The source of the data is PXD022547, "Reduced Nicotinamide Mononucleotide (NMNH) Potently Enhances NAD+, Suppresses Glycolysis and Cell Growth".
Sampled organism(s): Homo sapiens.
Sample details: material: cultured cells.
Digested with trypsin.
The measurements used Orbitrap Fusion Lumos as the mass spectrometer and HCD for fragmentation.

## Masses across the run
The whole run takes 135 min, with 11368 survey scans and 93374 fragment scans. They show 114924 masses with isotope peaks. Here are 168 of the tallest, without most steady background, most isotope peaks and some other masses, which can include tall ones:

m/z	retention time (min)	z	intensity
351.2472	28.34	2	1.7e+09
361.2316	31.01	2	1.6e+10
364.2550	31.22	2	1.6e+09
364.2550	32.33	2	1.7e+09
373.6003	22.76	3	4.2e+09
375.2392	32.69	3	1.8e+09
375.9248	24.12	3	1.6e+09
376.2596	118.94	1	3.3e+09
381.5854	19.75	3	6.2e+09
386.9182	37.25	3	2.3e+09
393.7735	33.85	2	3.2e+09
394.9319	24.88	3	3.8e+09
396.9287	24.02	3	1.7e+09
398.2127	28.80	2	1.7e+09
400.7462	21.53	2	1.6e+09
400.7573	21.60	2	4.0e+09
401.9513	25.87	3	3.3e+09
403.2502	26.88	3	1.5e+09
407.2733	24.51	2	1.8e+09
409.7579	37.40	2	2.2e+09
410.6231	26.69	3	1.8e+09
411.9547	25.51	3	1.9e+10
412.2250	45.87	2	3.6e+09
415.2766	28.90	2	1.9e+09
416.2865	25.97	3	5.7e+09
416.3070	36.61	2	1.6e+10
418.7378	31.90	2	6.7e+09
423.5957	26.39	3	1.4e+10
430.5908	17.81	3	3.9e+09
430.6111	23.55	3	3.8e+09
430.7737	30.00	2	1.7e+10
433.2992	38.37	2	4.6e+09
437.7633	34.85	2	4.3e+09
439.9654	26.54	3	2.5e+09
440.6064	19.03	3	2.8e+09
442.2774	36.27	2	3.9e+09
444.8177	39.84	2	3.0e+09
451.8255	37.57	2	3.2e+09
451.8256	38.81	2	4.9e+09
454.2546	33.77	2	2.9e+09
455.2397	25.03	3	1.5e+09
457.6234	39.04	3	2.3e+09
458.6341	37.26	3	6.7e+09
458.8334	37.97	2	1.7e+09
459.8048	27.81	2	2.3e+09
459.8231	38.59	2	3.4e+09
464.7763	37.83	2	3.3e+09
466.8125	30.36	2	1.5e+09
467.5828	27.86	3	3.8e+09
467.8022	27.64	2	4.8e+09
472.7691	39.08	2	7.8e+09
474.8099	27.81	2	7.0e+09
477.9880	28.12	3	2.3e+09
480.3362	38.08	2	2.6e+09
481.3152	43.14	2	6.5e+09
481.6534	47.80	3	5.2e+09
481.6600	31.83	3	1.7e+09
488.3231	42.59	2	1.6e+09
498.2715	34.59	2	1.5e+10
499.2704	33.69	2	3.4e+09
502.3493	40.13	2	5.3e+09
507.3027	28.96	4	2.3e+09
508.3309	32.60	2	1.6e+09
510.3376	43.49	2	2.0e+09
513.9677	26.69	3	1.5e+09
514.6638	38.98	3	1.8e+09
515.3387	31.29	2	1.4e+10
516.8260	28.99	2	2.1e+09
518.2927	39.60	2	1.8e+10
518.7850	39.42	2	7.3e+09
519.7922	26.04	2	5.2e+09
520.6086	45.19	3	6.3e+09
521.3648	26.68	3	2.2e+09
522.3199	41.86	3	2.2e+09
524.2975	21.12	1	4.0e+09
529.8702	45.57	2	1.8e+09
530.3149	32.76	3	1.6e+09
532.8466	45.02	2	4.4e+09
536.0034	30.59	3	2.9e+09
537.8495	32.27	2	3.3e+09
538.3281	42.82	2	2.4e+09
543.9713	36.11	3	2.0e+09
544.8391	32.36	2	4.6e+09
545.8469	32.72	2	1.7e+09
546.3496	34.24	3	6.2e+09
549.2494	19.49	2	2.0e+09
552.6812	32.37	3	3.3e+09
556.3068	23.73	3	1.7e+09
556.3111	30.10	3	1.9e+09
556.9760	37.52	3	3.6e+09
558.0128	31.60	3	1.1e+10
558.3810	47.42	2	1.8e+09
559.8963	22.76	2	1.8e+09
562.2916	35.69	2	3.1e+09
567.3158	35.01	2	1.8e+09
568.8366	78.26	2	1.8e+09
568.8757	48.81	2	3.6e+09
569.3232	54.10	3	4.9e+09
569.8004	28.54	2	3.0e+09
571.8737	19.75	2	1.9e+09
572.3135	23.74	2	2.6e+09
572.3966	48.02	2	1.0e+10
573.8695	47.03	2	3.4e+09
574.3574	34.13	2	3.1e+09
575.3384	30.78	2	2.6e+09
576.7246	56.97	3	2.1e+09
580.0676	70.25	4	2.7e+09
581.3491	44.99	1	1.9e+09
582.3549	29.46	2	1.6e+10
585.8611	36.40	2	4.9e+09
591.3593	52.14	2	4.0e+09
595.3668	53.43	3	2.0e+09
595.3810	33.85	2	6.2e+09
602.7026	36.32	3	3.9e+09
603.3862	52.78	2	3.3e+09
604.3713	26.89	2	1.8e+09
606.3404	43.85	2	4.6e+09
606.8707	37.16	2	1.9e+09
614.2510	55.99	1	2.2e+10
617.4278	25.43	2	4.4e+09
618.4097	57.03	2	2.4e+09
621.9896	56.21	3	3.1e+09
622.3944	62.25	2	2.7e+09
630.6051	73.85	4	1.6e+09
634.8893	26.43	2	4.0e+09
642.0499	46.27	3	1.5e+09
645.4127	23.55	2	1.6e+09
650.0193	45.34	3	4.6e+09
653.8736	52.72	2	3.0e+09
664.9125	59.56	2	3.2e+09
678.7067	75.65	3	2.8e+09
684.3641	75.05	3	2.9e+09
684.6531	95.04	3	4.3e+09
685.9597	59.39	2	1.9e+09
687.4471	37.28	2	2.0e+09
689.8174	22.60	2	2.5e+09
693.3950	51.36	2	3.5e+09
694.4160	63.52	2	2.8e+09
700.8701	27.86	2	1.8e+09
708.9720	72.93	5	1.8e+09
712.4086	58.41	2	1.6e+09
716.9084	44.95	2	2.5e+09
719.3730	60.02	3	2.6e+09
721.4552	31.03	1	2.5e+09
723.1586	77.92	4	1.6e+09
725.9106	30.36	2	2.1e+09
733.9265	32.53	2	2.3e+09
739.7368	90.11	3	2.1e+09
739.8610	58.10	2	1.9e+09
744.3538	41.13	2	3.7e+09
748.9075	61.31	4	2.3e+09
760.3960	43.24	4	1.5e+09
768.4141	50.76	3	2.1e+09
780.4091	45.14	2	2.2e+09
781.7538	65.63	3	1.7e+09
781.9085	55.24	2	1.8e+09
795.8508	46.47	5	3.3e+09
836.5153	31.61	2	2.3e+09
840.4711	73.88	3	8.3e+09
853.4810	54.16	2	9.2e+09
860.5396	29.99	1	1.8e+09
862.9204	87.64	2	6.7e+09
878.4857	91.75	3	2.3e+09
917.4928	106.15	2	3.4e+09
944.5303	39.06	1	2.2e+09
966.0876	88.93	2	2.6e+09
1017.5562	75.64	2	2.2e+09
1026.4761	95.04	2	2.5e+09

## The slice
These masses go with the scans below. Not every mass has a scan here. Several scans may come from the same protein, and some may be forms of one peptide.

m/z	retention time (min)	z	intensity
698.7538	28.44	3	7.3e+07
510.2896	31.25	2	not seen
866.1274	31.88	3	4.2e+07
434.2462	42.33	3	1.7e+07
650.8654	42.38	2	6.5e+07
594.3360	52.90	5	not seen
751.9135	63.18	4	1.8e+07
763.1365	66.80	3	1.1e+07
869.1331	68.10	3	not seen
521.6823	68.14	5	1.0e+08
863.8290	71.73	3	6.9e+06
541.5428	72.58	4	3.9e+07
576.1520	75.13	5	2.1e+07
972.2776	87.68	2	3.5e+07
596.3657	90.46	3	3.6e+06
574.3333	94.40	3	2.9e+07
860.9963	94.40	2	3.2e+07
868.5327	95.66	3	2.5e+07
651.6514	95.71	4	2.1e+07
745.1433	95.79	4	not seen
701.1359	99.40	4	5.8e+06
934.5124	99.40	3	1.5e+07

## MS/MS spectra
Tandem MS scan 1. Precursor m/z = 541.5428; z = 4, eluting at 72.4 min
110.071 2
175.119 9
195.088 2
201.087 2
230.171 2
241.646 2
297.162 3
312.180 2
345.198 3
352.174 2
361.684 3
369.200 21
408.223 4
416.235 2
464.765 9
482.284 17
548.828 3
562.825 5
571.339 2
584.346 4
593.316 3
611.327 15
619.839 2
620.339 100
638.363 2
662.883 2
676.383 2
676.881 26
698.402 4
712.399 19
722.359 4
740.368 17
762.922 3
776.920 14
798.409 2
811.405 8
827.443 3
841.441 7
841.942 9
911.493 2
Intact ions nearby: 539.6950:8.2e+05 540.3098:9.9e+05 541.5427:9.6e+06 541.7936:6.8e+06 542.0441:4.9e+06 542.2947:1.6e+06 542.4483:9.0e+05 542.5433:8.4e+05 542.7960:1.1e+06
Possible identities:
1) [+229.1629]-DAWGRLPVDLAEELGHR 0.99
From: Cyclin-dependent kinase inhibitor 2A (CDKN2A, P42771)
Ion assignments:
  110.071 immonium H
  175.119 y1
  195.088 internal GH
  201.087 internal AE
  230.171 cleaved tag
  241.646 y4++
  297.162 y5-H2O++
  312.180 y2
  345.198 b1
  352.174 y3-NH3
  361.684 y6-H2O++
  369.200 y3
  408.223 b5++
  416.235 b2
  464.765 b6++
  482.284 y4
  562.825 b8++
  593.316 y5-H2O
  611.327 y5
  620.339 b9++
  676.881 b10++
  712.399 b11++
  722.359 y6-H2O
  740.368 y6
  776.920 b12++
  798.409 b5-NH3
  811.405 y7
  841.441 b13++
  841.942 b13++ iso1
  911.493 b6-NH3

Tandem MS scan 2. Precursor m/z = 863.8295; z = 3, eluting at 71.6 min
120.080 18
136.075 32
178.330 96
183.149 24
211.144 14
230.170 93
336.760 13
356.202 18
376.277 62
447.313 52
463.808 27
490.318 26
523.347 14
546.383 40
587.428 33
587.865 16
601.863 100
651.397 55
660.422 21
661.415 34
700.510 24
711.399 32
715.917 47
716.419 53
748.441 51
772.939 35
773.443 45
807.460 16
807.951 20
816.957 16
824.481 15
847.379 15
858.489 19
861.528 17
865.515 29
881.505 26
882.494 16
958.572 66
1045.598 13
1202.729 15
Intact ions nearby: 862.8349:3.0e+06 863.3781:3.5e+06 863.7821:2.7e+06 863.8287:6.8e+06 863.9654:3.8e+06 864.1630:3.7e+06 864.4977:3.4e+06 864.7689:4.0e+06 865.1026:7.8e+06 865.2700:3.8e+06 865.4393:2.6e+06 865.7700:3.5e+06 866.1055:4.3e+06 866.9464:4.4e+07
Possible identities:
1) [+229.1629]-K[+229.1629]IPEFEVENSPLSDVAK[+229.1629] 0.99
From: HAUS augmin-like complex subunit 6 (HAUS6, Q7Z4H7)
Ion assignments:
  120.080 immonium F
  183.149 internal IP-CO
  211.144 internal IP
  230.170 cleaved tag
  376.277 y1
  447.313 y2
  463.808 b4++
  546.383 y3
  587.428 b1
  601.863 b6++
  651.397 b7++
  661.415 y4
  700.510 b2
  715.917 b8++
  716.419 b8++ iso1
  748.441 y5
  772.939 b9++
  773.443 b9++ iso1
  807.460 b10-H2O++
  807.951 b10-NH3++
  861.528 y6
  958.572 y7
  1045.598 y8
  1202.729 b6

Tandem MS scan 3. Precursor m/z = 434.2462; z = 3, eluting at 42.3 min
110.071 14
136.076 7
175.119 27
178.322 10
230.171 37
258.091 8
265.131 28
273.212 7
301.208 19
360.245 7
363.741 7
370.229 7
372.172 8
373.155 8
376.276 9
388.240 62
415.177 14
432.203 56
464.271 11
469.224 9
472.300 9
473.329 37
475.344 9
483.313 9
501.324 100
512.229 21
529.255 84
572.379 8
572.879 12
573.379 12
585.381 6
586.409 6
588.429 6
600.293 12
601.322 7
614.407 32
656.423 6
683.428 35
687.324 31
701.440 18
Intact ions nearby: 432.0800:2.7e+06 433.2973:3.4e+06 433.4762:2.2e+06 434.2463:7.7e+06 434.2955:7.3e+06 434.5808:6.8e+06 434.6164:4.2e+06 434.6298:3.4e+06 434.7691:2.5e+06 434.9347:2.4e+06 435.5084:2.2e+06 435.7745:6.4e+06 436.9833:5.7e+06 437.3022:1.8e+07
Possible identities:
1) [+229.1629]-ASLLSAPPC[+57.0215]R 0.99
From: Myoferlin (MYOF, Q9NZM1)
Ion assignments:
  175.119 y1
  230.171 cleaved tag
  258.091 internal PC[+57.0215]
  265.131 y4++
  273.212 a1
  301.208 b1
  360.245 a2
  370.229 b2-H2O
  388.240 b2
  415.177 y3-NH3
  432.203 y3
  473.329 a3
  483.313 b3-H2O
  501.324 b3
  512.229 y4-NH3
  529.255 y4
  586.409 a4
  600.293 y5
  614.407 b4
  683.428 b5-H2O
  687.324 y6
  701.440 b5

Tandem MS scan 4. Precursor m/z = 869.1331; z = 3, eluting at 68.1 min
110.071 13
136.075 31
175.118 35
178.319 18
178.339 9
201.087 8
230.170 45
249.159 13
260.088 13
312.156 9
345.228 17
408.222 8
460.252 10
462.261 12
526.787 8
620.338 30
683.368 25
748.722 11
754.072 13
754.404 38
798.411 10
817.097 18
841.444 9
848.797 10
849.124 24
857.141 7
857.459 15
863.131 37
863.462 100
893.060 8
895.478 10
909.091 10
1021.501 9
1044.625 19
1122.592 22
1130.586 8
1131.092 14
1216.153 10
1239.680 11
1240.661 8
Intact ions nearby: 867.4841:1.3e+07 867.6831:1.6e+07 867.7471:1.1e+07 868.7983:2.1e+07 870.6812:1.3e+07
Possible identities:
1) [+229.1629]-DAWGRLPVDLAEELGHRDVAR isolated at M+1 0.90
From: Cyclin-dependent kinase inhibitor 2A (CDKN2A, P42771)
Ion assignments:
  110.071 immonium H
  175.118 y1
  230.170 cleaved tag
  312.156 internal PVD
  345.228 y3
  408.222 b5++
  460.252 y4
  462.261 y8++
  526.787 y9++
  620.338 b9++
  683.368 y12++
  754.072 y20+++
  754.404 y20+++ iso1
  798.411 b5-NH3
  841.444 b13++
  863.131 parent-NH3+++
  863.462 parent-NH3+++ iso1
  895.478 y16++
  1130.586 b18++
  1131.092 b18++ iso1
  1239.680 b9

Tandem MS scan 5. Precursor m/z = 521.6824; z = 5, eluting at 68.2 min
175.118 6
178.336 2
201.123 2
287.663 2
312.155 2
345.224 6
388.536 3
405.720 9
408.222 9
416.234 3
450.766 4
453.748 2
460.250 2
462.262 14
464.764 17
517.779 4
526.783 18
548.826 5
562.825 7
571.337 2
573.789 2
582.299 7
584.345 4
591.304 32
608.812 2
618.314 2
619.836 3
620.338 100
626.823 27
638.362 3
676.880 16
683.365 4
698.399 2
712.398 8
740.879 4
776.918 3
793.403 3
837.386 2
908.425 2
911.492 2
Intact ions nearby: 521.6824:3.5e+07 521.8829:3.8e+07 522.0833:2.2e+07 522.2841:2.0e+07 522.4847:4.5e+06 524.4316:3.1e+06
Against scan 1, the neutral mass is about 441.23 Da heavier. Shared peaks include scan 1's b5++, b6++, b8++, b9++, b10++, b11++, b12++ and y1. Moved by the same mass, divided by the ion's charge: that scan's y4++ to 462.262 (y8++ here).
Possible identities:
1) [+229.1629]-DAWGRLPVDLAEELGHRDVAR 0.99
From: Cyclin-dependent kinase inhibitor 2A (CDKN2A, P42771)
Ion assignments:
  175.118 y1
  312.155 internal PVD
  345.224 y3
  405.720 y7++
  408.222 b5++
  416.234 b2
  453.748 y8-NH3++
  460.250 y4
  462.262 y8++
  464.764 b6++
  517.779 y9-H2O++
  526.783 y9++
  562.825 b8++
  582.299 y10-H2O++
  591.304 y10++
  618.314 y11-NH3++
  620.338 b9++
  626.823 y11++
  676.880 b10++
  683.365 y12++
  712.398 b11++
  740.879 y13++
  776.918 b12++
  793.403 y7-NH3
  911.492 b6-NH3

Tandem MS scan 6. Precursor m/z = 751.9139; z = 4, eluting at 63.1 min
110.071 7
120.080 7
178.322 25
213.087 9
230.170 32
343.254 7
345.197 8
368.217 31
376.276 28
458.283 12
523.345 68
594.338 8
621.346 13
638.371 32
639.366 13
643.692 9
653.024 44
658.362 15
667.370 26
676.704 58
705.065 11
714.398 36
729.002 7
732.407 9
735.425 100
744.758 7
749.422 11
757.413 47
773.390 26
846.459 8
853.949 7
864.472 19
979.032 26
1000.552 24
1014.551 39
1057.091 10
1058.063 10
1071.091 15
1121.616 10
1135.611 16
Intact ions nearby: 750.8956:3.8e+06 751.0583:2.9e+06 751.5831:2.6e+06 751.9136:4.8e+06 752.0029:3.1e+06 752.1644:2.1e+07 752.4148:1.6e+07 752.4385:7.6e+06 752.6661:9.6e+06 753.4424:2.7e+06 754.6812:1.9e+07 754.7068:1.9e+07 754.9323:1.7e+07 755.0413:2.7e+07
Possible identities:
1) [+229.1629]-IAEDDGK[+229.1629]PRPAFSNALEPDFK[+229.1629] 0.99
From: Dystroglycan 1 (DAG1, Q14118)
Ion assignments:
  120.080 immonium F
  213.087 internal PD
  230.170 cleaved tag
  343.254 b1
  368.217 y4++
  376.276 y1
  523.345 y2
  594.338 b7++
  621.346 y3-NH3
  638.371 y3
  653.024 b14+++
  658.362 b4
  676.704 b15+++
  714.398 b16+++
  735.425 y4
  744.758 y16+++
  757.413 b17+++
  773.390 b5
  846.459 y5-H2O
  864.472 y5
  979.032 b14++
  1014.551 b15++
  1071.091 b16++
  1135.611 b17++

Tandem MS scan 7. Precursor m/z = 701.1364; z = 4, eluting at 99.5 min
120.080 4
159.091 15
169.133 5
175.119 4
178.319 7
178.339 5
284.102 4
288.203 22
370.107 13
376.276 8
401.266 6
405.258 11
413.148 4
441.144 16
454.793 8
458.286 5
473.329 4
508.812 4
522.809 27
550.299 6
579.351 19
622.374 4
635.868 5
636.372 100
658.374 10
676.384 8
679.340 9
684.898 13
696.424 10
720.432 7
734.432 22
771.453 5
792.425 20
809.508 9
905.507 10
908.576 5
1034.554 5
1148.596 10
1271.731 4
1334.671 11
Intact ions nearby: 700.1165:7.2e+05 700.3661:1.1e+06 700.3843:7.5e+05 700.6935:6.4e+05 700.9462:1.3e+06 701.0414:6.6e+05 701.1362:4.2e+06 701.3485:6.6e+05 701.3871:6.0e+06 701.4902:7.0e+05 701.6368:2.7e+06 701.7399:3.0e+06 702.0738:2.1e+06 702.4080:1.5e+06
Possible identities:
1) [+229.1629]-K[+229.1629]VDNELNPVWNEILEFDLR 0.99
From: Myoferlin (MYOF, Q9NZM1)
Ion assignments:
  120.080 immonium F
  159.091 immonium W
  175.119 y1
  288.203 y2
  401.266 b3++
  458.286 b4++
  522.809 b5++
  550.299 y4
  579.351 b6++
  636.372 b7++
  676.384 b8-NH3++
  679.340 y5
  684.898 b8++
  734.432 b9++
  792.425 y6
  905.507 y7
  1034.554 y8
  1148.596 y9
  1271.731 b7
  1334.671 y10

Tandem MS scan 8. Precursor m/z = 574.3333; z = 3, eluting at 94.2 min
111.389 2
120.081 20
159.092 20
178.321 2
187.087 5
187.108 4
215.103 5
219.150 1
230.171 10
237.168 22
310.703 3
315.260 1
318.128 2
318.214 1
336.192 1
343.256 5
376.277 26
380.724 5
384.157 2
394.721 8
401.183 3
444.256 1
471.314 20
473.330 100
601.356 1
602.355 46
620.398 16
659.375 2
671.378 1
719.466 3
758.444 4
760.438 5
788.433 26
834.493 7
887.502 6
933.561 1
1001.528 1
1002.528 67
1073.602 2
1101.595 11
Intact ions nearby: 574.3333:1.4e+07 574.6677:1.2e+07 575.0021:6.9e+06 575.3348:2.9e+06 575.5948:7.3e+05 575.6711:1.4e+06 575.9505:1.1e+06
Possible identities:
1) [+229.1629]-LQMWVDVFPK[+229.1629] 0.99
From: Myoferlin (MYOF, Q9NZM1)
Ion assignments:
  120.081 immonium F
  159.092 immonium W
  187.108 internal VD-CO
  215.103 internal VD
  230.171 cleaved tag
  237.168 y2++
  310.703 y3++
  315.260 a1
  318.128 internal MW
  343.256 b1
  376.277 y1
  401.183 internal WVD
  471.314 b2
  473.330 y2
  602.355 b3
  620.398 y3
  719.466 y4
  760.438 a4
  788.433 b4
  834.493 y5
  887.502 b5
  933.561 y6
  1002.528 b6
  1073.602 a7
  1101.595 b7

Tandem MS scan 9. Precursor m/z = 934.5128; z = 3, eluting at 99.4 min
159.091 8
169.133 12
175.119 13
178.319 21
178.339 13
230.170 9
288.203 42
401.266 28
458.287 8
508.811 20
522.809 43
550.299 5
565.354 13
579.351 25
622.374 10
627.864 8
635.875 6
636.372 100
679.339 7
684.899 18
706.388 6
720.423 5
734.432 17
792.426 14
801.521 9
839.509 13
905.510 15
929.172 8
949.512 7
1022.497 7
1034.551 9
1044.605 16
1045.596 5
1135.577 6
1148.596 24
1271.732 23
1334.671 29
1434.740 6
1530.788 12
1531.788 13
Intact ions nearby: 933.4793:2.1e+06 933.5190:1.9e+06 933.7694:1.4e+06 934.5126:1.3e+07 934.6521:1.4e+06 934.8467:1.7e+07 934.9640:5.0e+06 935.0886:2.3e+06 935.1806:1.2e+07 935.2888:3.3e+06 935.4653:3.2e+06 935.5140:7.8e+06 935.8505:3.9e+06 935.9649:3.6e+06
Same neutral mass as scan 7, at another charge and at about the same time. Shared peaks include scan 7's y2, y4, y5, y6, y7, y8, y9 and y10.
Possible identities:
1) [+229.1629]-K[+229.1629]VDNELNPVWNEILEFDLR 0.99
From: Myoferlin (MYOF, Q9NZM1)
Ion assignments:
  159.091 immonium W
  175.119 y1
  230.170 cleaved tag
  288.203 y2
  401.266 b3++
  458.287 b4++
  522.809 b5++
  550.299 y4
  579.351 b6++
  627.864 b7-NH3++
  636.372 b7++
  679.339 y5
  684.899 b8++
  734.432 b9++
  792.426 y6
  801.521 b3
  905.510 y7
  1034.551 y8
  1044.605 b5
  1148.596 y9
  1271.732 b7
  1334.671 y10
  1530.788 y12
  1531.788 y12 iso1

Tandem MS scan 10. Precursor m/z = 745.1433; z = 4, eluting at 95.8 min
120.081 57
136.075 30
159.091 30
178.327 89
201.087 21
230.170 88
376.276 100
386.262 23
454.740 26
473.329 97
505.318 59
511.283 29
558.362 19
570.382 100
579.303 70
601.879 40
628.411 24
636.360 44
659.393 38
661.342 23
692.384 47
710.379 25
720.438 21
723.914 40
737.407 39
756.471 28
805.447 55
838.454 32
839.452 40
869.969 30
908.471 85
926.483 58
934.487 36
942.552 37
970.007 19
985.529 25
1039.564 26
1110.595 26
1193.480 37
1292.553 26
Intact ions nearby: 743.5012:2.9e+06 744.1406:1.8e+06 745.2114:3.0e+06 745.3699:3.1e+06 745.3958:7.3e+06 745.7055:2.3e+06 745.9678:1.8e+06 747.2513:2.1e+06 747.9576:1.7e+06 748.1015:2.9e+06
Possible identities:
1) [+229.1629]-FSDLFSLAEEYEDSSTK[+229.1629]PPK[+229.1629] 0.99
From: Integrator complex subunit 3 (INTS3, Q68E01)
Ion assignments:
  120.081 immonium F
  136.075 immonium Y
  201.087 internal AE
  230.170 cleaved tag
  376.276 y1
  473.329 y2
  558.362 y6++
  570.382 y3
  579.303 b3
  601.879 y7++
  659.393 y8++
  692.384 b4
  723.914 y9++
  805.447 y10++
  839.452 b5
  869.969 y11++
  908.471 b6-H2O
  926.483 b6
  934.487 y12++
  970.007 y13++
  1039.564 b7
  1110.595 b8

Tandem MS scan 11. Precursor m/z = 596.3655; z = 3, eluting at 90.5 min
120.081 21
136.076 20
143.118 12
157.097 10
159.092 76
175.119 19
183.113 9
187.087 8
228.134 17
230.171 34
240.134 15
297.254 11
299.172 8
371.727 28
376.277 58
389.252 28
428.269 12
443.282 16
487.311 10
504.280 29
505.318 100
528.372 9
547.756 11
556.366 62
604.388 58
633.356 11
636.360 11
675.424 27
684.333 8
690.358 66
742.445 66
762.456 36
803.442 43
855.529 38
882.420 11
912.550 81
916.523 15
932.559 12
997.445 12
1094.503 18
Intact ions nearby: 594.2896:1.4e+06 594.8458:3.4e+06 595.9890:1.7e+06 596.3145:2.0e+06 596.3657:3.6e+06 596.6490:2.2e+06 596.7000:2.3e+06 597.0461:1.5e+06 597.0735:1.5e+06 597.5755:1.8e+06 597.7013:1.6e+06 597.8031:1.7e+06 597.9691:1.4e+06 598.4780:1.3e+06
Possible identities:
1) [+229.1629]-VNIWLGLSAVEK[+229.1629] 0.99
From: Myoferlin (MYOF, Q9NZM1)
Ion assignments:
  159.092 immonium W
  228.134 internal NI
  230.171 cleaved tag
  376.277 y1
  443.282 b2
  487.311 y2-H2O
  505.318 y2
  528.372 a3
  556.366 b3
  604.388 y3
  675.424 y4
  742.445 b4
  762.456 y5
  855.529 b5
  912.550 b6
  932.559 y7

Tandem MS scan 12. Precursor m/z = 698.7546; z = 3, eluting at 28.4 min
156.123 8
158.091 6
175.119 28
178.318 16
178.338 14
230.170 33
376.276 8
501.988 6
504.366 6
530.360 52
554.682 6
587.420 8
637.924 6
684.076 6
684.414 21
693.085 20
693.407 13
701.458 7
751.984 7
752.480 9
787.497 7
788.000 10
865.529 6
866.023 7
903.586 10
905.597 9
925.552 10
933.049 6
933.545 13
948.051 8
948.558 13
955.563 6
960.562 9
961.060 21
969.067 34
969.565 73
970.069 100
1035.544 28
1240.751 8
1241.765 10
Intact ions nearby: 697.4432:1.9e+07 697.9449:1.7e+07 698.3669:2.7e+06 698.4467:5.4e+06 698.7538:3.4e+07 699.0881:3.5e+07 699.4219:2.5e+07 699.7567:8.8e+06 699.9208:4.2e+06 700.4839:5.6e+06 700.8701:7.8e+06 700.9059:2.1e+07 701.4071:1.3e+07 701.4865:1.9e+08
Possible identities:
1) [+229.1629]-K[+229.1629]K[+229.1629]DLTQTASSTAR 0.99
From: Myoferlin (MYOF, Q9NZM1)
Ion assignments:
  158.091 y1-NH3
  175.119 y1
  230.170 cleaved tag
  530.360 b3++
  587.420 b1
  693.085 parent-NH3+++
  701.458 b6++
  751.984 b7++
  752.480 b7++ iso1
  787.497 b8++
  788.000 b8++ iso1
  865.529 b10-H2O++
  866.023 b10-NH3++
  960.562 b12++
  961.060 b12++ iso1
  1035.544 y10

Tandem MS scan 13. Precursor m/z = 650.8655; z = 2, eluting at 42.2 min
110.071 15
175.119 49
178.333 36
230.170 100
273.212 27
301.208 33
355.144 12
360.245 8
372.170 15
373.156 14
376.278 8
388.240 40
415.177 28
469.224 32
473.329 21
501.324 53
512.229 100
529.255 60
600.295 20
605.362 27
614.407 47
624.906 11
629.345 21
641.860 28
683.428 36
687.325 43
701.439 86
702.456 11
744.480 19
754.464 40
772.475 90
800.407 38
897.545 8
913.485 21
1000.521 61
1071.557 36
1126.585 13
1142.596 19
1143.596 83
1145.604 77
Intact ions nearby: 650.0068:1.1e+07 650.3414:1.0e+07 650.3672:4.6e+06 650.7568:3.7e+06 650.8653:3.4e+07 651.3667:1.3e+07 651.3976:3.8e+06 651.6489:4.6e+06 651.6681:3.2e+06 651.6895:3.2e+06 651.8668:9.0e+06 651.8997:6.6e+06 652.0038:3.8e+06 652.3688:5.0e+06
Same neutral mass as scan 3, in a different charge state and at about the same time. Shared peaks include that scan's b2, b3, b4, b5, y1, y4, y5 and y6.
Possible identities:
1) [+229.1629]-ASLLSAPPC[+57.0215]R 0.99
From: Myoferlin (MYOF, Q9NZM1)
Ion assignments:
  175.119 y1
  230.170 cleaved tag
  273.212 a1
  301.208 b1
  355.144 internal PPC[+57.0215]
  360.245 a2
  388.240 b2
  415.177 y3-NH3
  473.329 a3
  501.324 b3
  512.229 y4-NH3
  529.255 y4
  600.295 y5
  614.407 b4
  641.860 parent-H2O++
  683.428 b5-H2O
  687.325 y6
  701.439 b5
  744.480 a6
  754.464 b6-H2O
  772.475 b6
  800.407 y7
  913.485 y8
  1000.521 y9

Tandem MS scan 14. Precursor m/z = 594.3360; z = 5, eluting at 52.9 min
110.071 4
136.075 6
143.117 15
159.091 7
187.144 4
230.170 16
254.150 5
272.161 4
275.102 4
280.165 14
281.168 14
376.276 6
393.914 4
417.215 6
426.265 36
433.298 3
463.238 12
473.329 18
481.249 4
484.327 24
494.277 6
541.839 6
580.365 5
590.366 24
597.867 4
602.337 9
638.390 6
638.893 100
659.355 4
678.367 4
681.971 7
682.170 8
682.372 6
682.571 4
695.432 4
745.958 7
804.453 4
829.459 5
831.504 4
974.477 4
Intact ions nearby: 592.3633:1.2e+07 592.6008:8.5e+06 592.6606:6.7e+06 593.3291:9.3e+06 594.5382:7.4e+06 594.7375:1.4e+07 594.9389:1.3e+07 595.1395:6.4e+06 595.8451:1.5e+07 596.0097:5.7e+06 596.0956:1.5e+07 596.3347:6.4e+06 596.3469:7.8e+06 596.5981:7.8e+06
Possible identities:
1) AVDEK[+229.1629]GWEYGITIPPDHK[+229.1629]PK[+229.1629] 0.90
From: Myoferlin (MYOF, Q9NZM1)
Ion assignments:
  110.071 immonium H
  136.075 immonium Y
  143.117 a2
  159.091 immonium W
  230.170 cleaved tag
  254.150 internal GIT-H2O
  272.161 internal GIT
  376.276 y1
  393.914 y6+++
  426.265 y7+++
  473.329 y2
  484.327 y4++
  541.839 y5++
  590.366 y6++
  602.337 internal DEK[+229.1629]
  638.893 y7++
  659.355 internal DEK[+229.1629]G
  695.432 y8++
  745.958 y9++
  804.453 internal PPDHK[+229.1629]
  829.459 b6

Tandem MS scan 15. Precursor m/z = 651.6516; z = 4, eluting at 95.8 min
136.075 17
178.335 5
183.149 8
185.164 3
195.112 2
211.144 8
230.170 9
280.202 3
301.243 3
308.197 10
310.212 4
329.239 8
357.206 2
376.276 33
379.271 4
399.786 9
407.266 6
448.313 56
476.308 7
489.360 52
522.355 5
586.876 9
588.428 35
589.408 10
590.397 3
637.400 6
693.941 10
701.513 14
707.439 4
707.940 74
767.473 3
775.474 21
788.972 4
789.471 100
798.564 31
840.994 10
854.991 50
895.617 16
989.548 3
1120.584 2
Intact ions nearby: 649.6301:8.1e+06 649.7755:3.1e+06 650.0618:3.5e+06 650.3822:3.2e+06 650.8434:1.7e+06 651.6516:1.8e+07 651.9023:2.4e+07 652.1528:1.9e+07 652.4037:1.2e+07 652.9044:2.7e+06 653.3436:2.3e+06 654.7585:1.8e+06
Possible identities:
1) [+229.1629]-VFLPK[+229.1629]EELYMPPLVIK[+229.1629] 0.99
From: Myoferlin (MYOF, Q9NZM1)
Ion assignments:
  136.075 immonium Y
  183.149 internal LP-CO
  195.112 internal PP
  211.144 internal LP
  230.170 cleaved tag
  301.243 a1
  308.197 internal PPL
  310.212 internal PLV
  329.239 b1
  376.276 y1
  399.786 y5++
  407.266 internal PPLV
  448.313 y6++
  476.308 b2
  489.360 y2
  522.355 b5++
  586.876 b6++
  588.428 y3
  701.513 y4
  707.940 b8++
  789.471 b9++
  798.564 y5
  854.991 b10++
  895.617 y6
  989.548 internal PK[+229.1629]EELY

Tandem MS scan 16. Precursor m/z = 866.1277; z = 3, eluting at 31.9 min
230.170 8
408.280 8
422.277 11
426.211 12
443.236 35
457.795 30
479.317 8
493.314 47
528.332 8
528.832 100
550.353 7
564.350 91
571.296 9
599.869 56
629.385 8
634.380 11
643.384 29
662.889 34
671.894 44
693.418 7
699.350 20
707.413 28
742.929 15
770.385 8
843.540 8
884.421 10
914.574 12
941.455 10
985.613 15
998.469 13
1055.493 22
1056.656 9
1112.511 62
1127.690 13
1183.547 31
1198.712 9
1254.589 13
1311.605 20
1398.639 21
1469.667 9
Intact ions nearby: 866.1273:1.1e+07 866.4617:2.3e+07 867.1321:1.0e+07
Possible identities:
1) [+229.1629]-GK[+229.1629]GAAAAAAASGAAGGGGGGAGAGAPGGGR 0.99
From: Integrator complex subunit 3 (INTS3, Q68E01)
Ion assignments:
  230.170 cleaved tag
  422.277 b5++
  426.211 y5-NH3
  443.236 y5
  457.795 b6++
  493.314 b7++
  528.832 b8++
  564.350 b9++
  571.296 y7
  599.869 b10++
  634.380 b11-H2O++
  643.384 b11++
  662.889 b12-H2O++
  671.894 b12++
  699.350 y9
  707.413 b13++
  742.929 b14++
  770.385 y10
  843.540 b5
  884.421 y12
  914.574 b6
  941.455 y13
  985.613 b7
  998.469 y14
  1055.493 y15
  1056.656 b8
  1112.511 y16
  1127.690 b9
  1183.547 y17
  1198.712 b10
  1254.589 y18
  1311.605 y19
  1398.639 y20
  1469.667 y21

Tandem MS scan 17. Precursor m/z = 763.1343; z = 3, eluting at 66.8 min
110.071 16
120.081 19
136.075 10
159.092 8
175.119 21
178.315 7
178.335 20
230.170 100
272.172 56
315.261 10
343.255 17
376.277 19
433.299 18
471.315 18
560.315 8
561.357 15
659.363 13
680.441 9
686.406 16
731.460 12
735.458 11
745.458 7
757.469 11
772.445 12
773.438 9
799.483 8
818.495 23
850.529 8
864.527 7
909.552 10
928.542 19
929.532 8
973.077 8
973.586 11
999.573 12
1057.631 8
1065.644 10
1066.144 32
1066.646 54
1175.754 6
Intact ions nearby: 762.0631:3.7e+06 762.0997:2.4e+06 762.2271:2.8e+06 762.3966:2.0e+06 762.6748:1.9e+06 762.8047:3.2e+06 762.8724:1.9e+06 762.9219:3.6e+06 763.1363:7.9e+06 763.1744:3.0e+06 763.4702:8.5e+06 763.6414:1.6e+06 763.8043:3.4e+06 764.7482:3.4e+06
Possible identities:
1) [+229.1629]-LQTNIEALK[+229.1629]SGIQGK[+229.1629] 0.99
From: Myoferlin (MYOF, Q9NZM1)
Ion assignments:
  230.170 cleaved tag
  315.261 a1
  343.255 b1
  376.277 y1
  433.299 y2
  471.315 b2
  561.357 y3
  680.441 y9++
  686.406 b4
  731.460 y5
  735.458 b9++
  757.469 parent-NH3+++
  799.483 b5
  818.495 y6
  928.542 b6
  973.077 y14++
  973.586 y14++ iso1
  999.573 b7
  1175.754 y7

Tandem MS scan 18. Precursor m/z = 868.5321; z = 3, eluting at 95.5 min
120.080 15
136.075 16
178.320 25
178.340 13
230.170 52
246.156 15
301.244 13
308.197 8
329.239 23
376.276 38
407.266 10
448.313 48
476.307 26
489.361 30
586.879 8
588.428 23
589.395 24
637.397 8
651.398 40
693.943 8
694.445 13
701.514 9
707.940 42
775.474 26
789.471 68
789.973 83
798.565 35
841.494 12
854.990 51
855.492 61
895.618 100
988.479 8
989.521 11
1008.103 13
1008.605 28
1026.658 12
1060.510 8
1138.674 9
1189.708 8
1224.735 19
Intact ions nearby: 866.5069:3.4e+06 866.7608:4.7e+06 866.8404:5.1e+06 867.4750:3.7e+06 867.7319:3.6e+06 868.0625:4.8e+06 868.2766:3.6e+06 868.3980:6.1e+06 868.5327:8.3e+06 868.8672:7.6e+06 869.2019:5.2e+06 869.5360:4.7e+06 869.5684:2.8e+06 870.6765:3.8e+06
Same neutral mass as scan 15, in a different charge state and at about the same time. Shared peaks include that scan's b10++, y1, y2, y3, y4, y5, y6 and y6++.
Possible identities:
1) [+229.1629]-VFLPK[+229.1629]EELYMPPLVIK[+229.1629] 0.99
From: Myoferlin (MYOF, Q9NZM1)
Ion assignments:
  120.080 immonium F
  136.075 immonium Y
  230.170 cleaved tag
  301.244 a1
  308.197 internal PPL
  329.239 b1
  376.276 y1
  407.266 internal PPLV
  448.313 y6++
  476.307 b2
  489.361 y2
  586.879 b6++
  588.428 y3
  589.395 b3
  651.398 b7++
  701.514 y4
  707.940 b8++
  789.471 b9++
  789.973 b9++ iso1
  798.565 y5
  854.990 b10++
  855.492 b10++ iso1
  895.618 y6
  1008.103 y13++
  1008.605 y13++ iso1
  1026.658 y7

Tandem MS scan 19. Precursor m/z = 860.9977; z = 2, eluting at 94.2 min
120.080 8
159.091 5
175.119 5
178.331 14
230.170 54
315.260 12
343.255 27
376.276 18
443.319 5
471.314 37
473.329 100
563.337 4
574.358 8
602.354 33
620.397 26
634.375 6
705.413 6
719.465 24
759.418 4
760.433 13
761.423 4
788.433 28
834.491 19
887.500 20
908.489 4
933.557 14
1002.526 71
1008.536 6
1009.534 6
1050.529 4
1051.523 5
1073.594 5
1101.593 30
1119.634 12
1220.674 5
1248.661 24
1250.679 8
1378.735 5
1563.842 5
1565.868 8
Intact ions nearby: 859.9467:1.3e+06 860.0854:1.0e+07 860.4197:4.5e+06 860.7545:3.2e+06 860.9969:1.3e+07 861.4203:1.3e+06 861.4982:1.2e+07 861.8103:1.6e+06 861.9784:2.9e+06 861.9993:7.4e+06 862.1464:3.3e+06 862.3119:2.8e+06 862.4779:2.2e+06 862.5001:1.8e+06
The same neutral mass as scan 8, at another charge and at about the same time. Shared peaks include scan 8's b6, b7, y1, y2, y3, y4, y5 and y6.
Possible identities:
1) [+229.1629]-LQMWVDVFPK[+229.1629] 0.99
From: Myoferlin (MYOF, Q9NZM1)
Ion assignments:
  120.080 immonium F
  159.091 immonium W
  230.170 cleaved tag
  315.260 a1
  343.255 b1
  376.276 y1
  443.319 a2
  471.314 b2
  473.329 y2
  574.358 a3
  602.354 b3
  620.397 y3
  719.465 y4
  760.433 a4
  788.433 b4
  834.491 y5
  887.500 b5
  933.557 y6
  1002.526 b6
  1073.594 a7
  1101.593 b7
  1119.634 y7
  1220.674 a8
  1248.661 b8
  1250.679 y8
  1378.735 y9
Probably mixed in: [+229.1629]-VYAAATEDMDC[+57.0215]LTFGSPVLMR (3+), giving y1 175.119, b3 563.337, b4 634.375, b5 705.413, y7 759.418, b8 1050.529

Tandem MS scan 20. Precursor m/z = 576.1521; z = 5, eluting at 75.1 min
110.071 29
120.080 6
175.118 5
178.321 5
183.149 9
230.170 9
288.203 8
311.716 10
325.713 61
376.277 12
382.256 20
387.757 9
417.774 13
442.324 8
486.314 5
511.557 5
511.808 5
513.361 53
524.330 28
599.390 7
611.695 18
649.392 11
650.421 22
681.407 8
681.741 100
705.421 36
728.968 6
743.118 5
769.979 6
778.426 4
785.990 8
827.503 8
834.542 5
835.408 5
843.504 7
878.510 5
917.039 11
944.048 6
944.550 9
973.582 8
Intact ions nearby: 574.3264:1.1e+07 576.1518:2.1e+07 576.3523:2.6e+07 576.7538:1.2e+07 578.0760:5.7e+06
Possible identities:
1) [+229.1629]-VLAHLAPLFDNPK[+229.1629]LDK[+229.1629]ELR 0.99
From: Integrator complex subunit 3 (INTS3, Q68E01)
Ion assignments:
  110.071 immonium H
  120.080 immonium F
  175.118 y1
  230.170 cleaved tag
  288.203 y2
  325.713 b4++
  382.256 b5++
  387.757 y4++
  417.774 b6++
  442.324 b2
  486.314 y8+++
  513.361 b3
  524.330 y9+++
  611.695 y11+++
  649.392 y12+++
  650.421 b4
  681.741 y13+++
  705.421 y14+++
  728.968 y8++
  743.118 y15+++
  785.990 y9++
  834.542 b6
  843.504 y10++
  917.039 y11++
  973.582 y12++

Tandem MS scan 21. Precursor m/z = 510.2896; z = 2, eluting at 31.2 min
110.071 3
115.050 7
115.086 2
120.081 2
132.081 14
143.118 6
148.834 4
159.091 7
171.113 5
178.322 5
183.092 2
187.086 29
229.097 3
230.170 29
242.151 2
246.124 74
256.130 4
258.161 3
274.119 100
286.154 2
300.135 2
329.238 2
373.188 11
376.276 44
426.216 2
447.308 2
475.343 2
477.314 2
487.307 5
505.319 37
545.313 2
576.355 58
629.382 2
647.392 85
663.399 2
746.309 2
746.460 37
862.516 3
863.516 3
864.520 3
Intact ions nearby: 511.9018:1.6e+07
Possible identities:
1) SWVAAEK[+229.1629] 0.98
From: Myoferlin (MYOF, Q9NZM1)
Ion assignments:
  143.118 internal VA-CO
  159.091 immonium W
  171.113 internal VA
  230.170 cleaved tag
  242.151 internal VAA
  246.124 a2
  258.161 internal WV-CO
  274.119 b2
  286.154 internal WV
  373.188 b3
  376.276 y1
  426.216 b4-H2O
  487.307 y2-H2O
  505.319 y2
  576.355 y3
  629.382 y4-H2O
  647.392 y4
  746.460 y5

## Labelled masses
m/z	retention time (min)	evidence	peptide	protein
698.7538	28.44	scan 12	[+229.1629]-K[+229.1629]K[+229.1629]DLTQTASSTAR	MYOF
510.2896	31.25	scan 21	SWVAAEK[+229.1629]	MYOF
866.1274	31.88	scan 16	[+229.1629]-GK[+229.1629]GAAAAAAASGAAGGGGGGAGAGAPGGGR	INTS3
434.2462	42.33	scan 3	[+229.1629]-ASLLSAPPC[+57.0215]R	MYOF
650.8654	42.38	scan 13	[+229.1629]-ASLLSAPPC[+57.0215]R	MYOF
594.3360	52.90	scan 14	AVDEK[+229.1629]GWEYGITIPPDHK[+229.1629]PK[+229.1629]	MYOF
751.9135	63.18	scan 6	[+229.1629]-IAEDDGK[+229.1629]PRPAFSNALEPDFK[+229.1629]	DAG1
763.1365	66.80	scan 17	[+229.1629]-LQTNIEALK[+229.1629]SGIQGK[+229.1629]	MYOF
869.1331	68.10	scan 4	[+229.1629]-DAWGRLPVDLAEELGHRDVAR isolated at M+1	CDKN2A
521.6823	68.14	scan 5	[+229.1629]-DAWGRLPVDLAEELGHRDVAR	CDKN2A
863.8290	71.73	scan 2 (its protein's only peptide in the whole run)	[+229.1629]-K[+229.1629]IPEFEVENSPLSDVAK[+229.1629]	HAUS6 (rests on one peptide)
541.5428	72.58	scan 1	[+229.1629]-DAWGRLPVDLAEELGHR	CDKN2A
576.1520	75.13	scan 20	[+229.1629]-VLAHLAPLFDNPK[+229.1629]LDK[+229.1629]ELR	INTS3
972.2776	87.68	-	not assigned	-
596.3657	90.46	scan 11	[+229.1629]-VNIWLGLSAVEK[+229.1629]	MYOF
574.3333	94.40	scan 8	[+229.1629]-LQMWVDVFPK[+229.1629]	MYOF
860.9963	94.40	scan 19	[+229.1629]-LQMWVDVFPK[+229.1629]	MYOF
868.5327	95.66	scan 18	[+229.1629]-VFLPK[+229.1629]EELYMPPLVIK[+229.1629]	MYOF
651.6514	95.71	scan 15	[+229.1629]-VFLPK[+229.1629]EELYMPPLVIK[+229.1629]	MYOF
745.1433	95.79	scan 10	[+229.1629]-FSDLFSLAEEYEDSSTK[+229.1629]PPK[+229.1629]	INTS3
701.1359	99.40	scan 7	[+229.1629]-K[+229.1629]VDNELNPVWNEILEFDLR	MYOF
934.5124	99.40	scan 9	[+229.1629]-K[+229.1629]VDNELNPVWNEILEFDLR	MYOF

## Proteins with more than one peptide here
- Scans 1, 4 and 5: 2 peptides of Cyclin-dependent kinase inhibitor 2A (CDKN2A, P42771). These scans cover residues 108-128 of its 156 residues.
- Scans 3, 7, 8, 9, 11, 12, 13, 14, 15, 17, 18, 19 and 21: 9 peptides of Myoferlin (MYOF, Q9NZM1). These scans cover residues 37-55, 667-681, 836-847, 987-1013, 1028-1040, 1361-1376, 1417-1426 and 1760-1769 of its 2061 residues.
- Scans 10, 16 and 20: 3 peptides of Integrator complex subunit 3 (INTS3, Q68E01). These scans cover residues 6-35, 469-487 and 967-986 of its 1043 residues.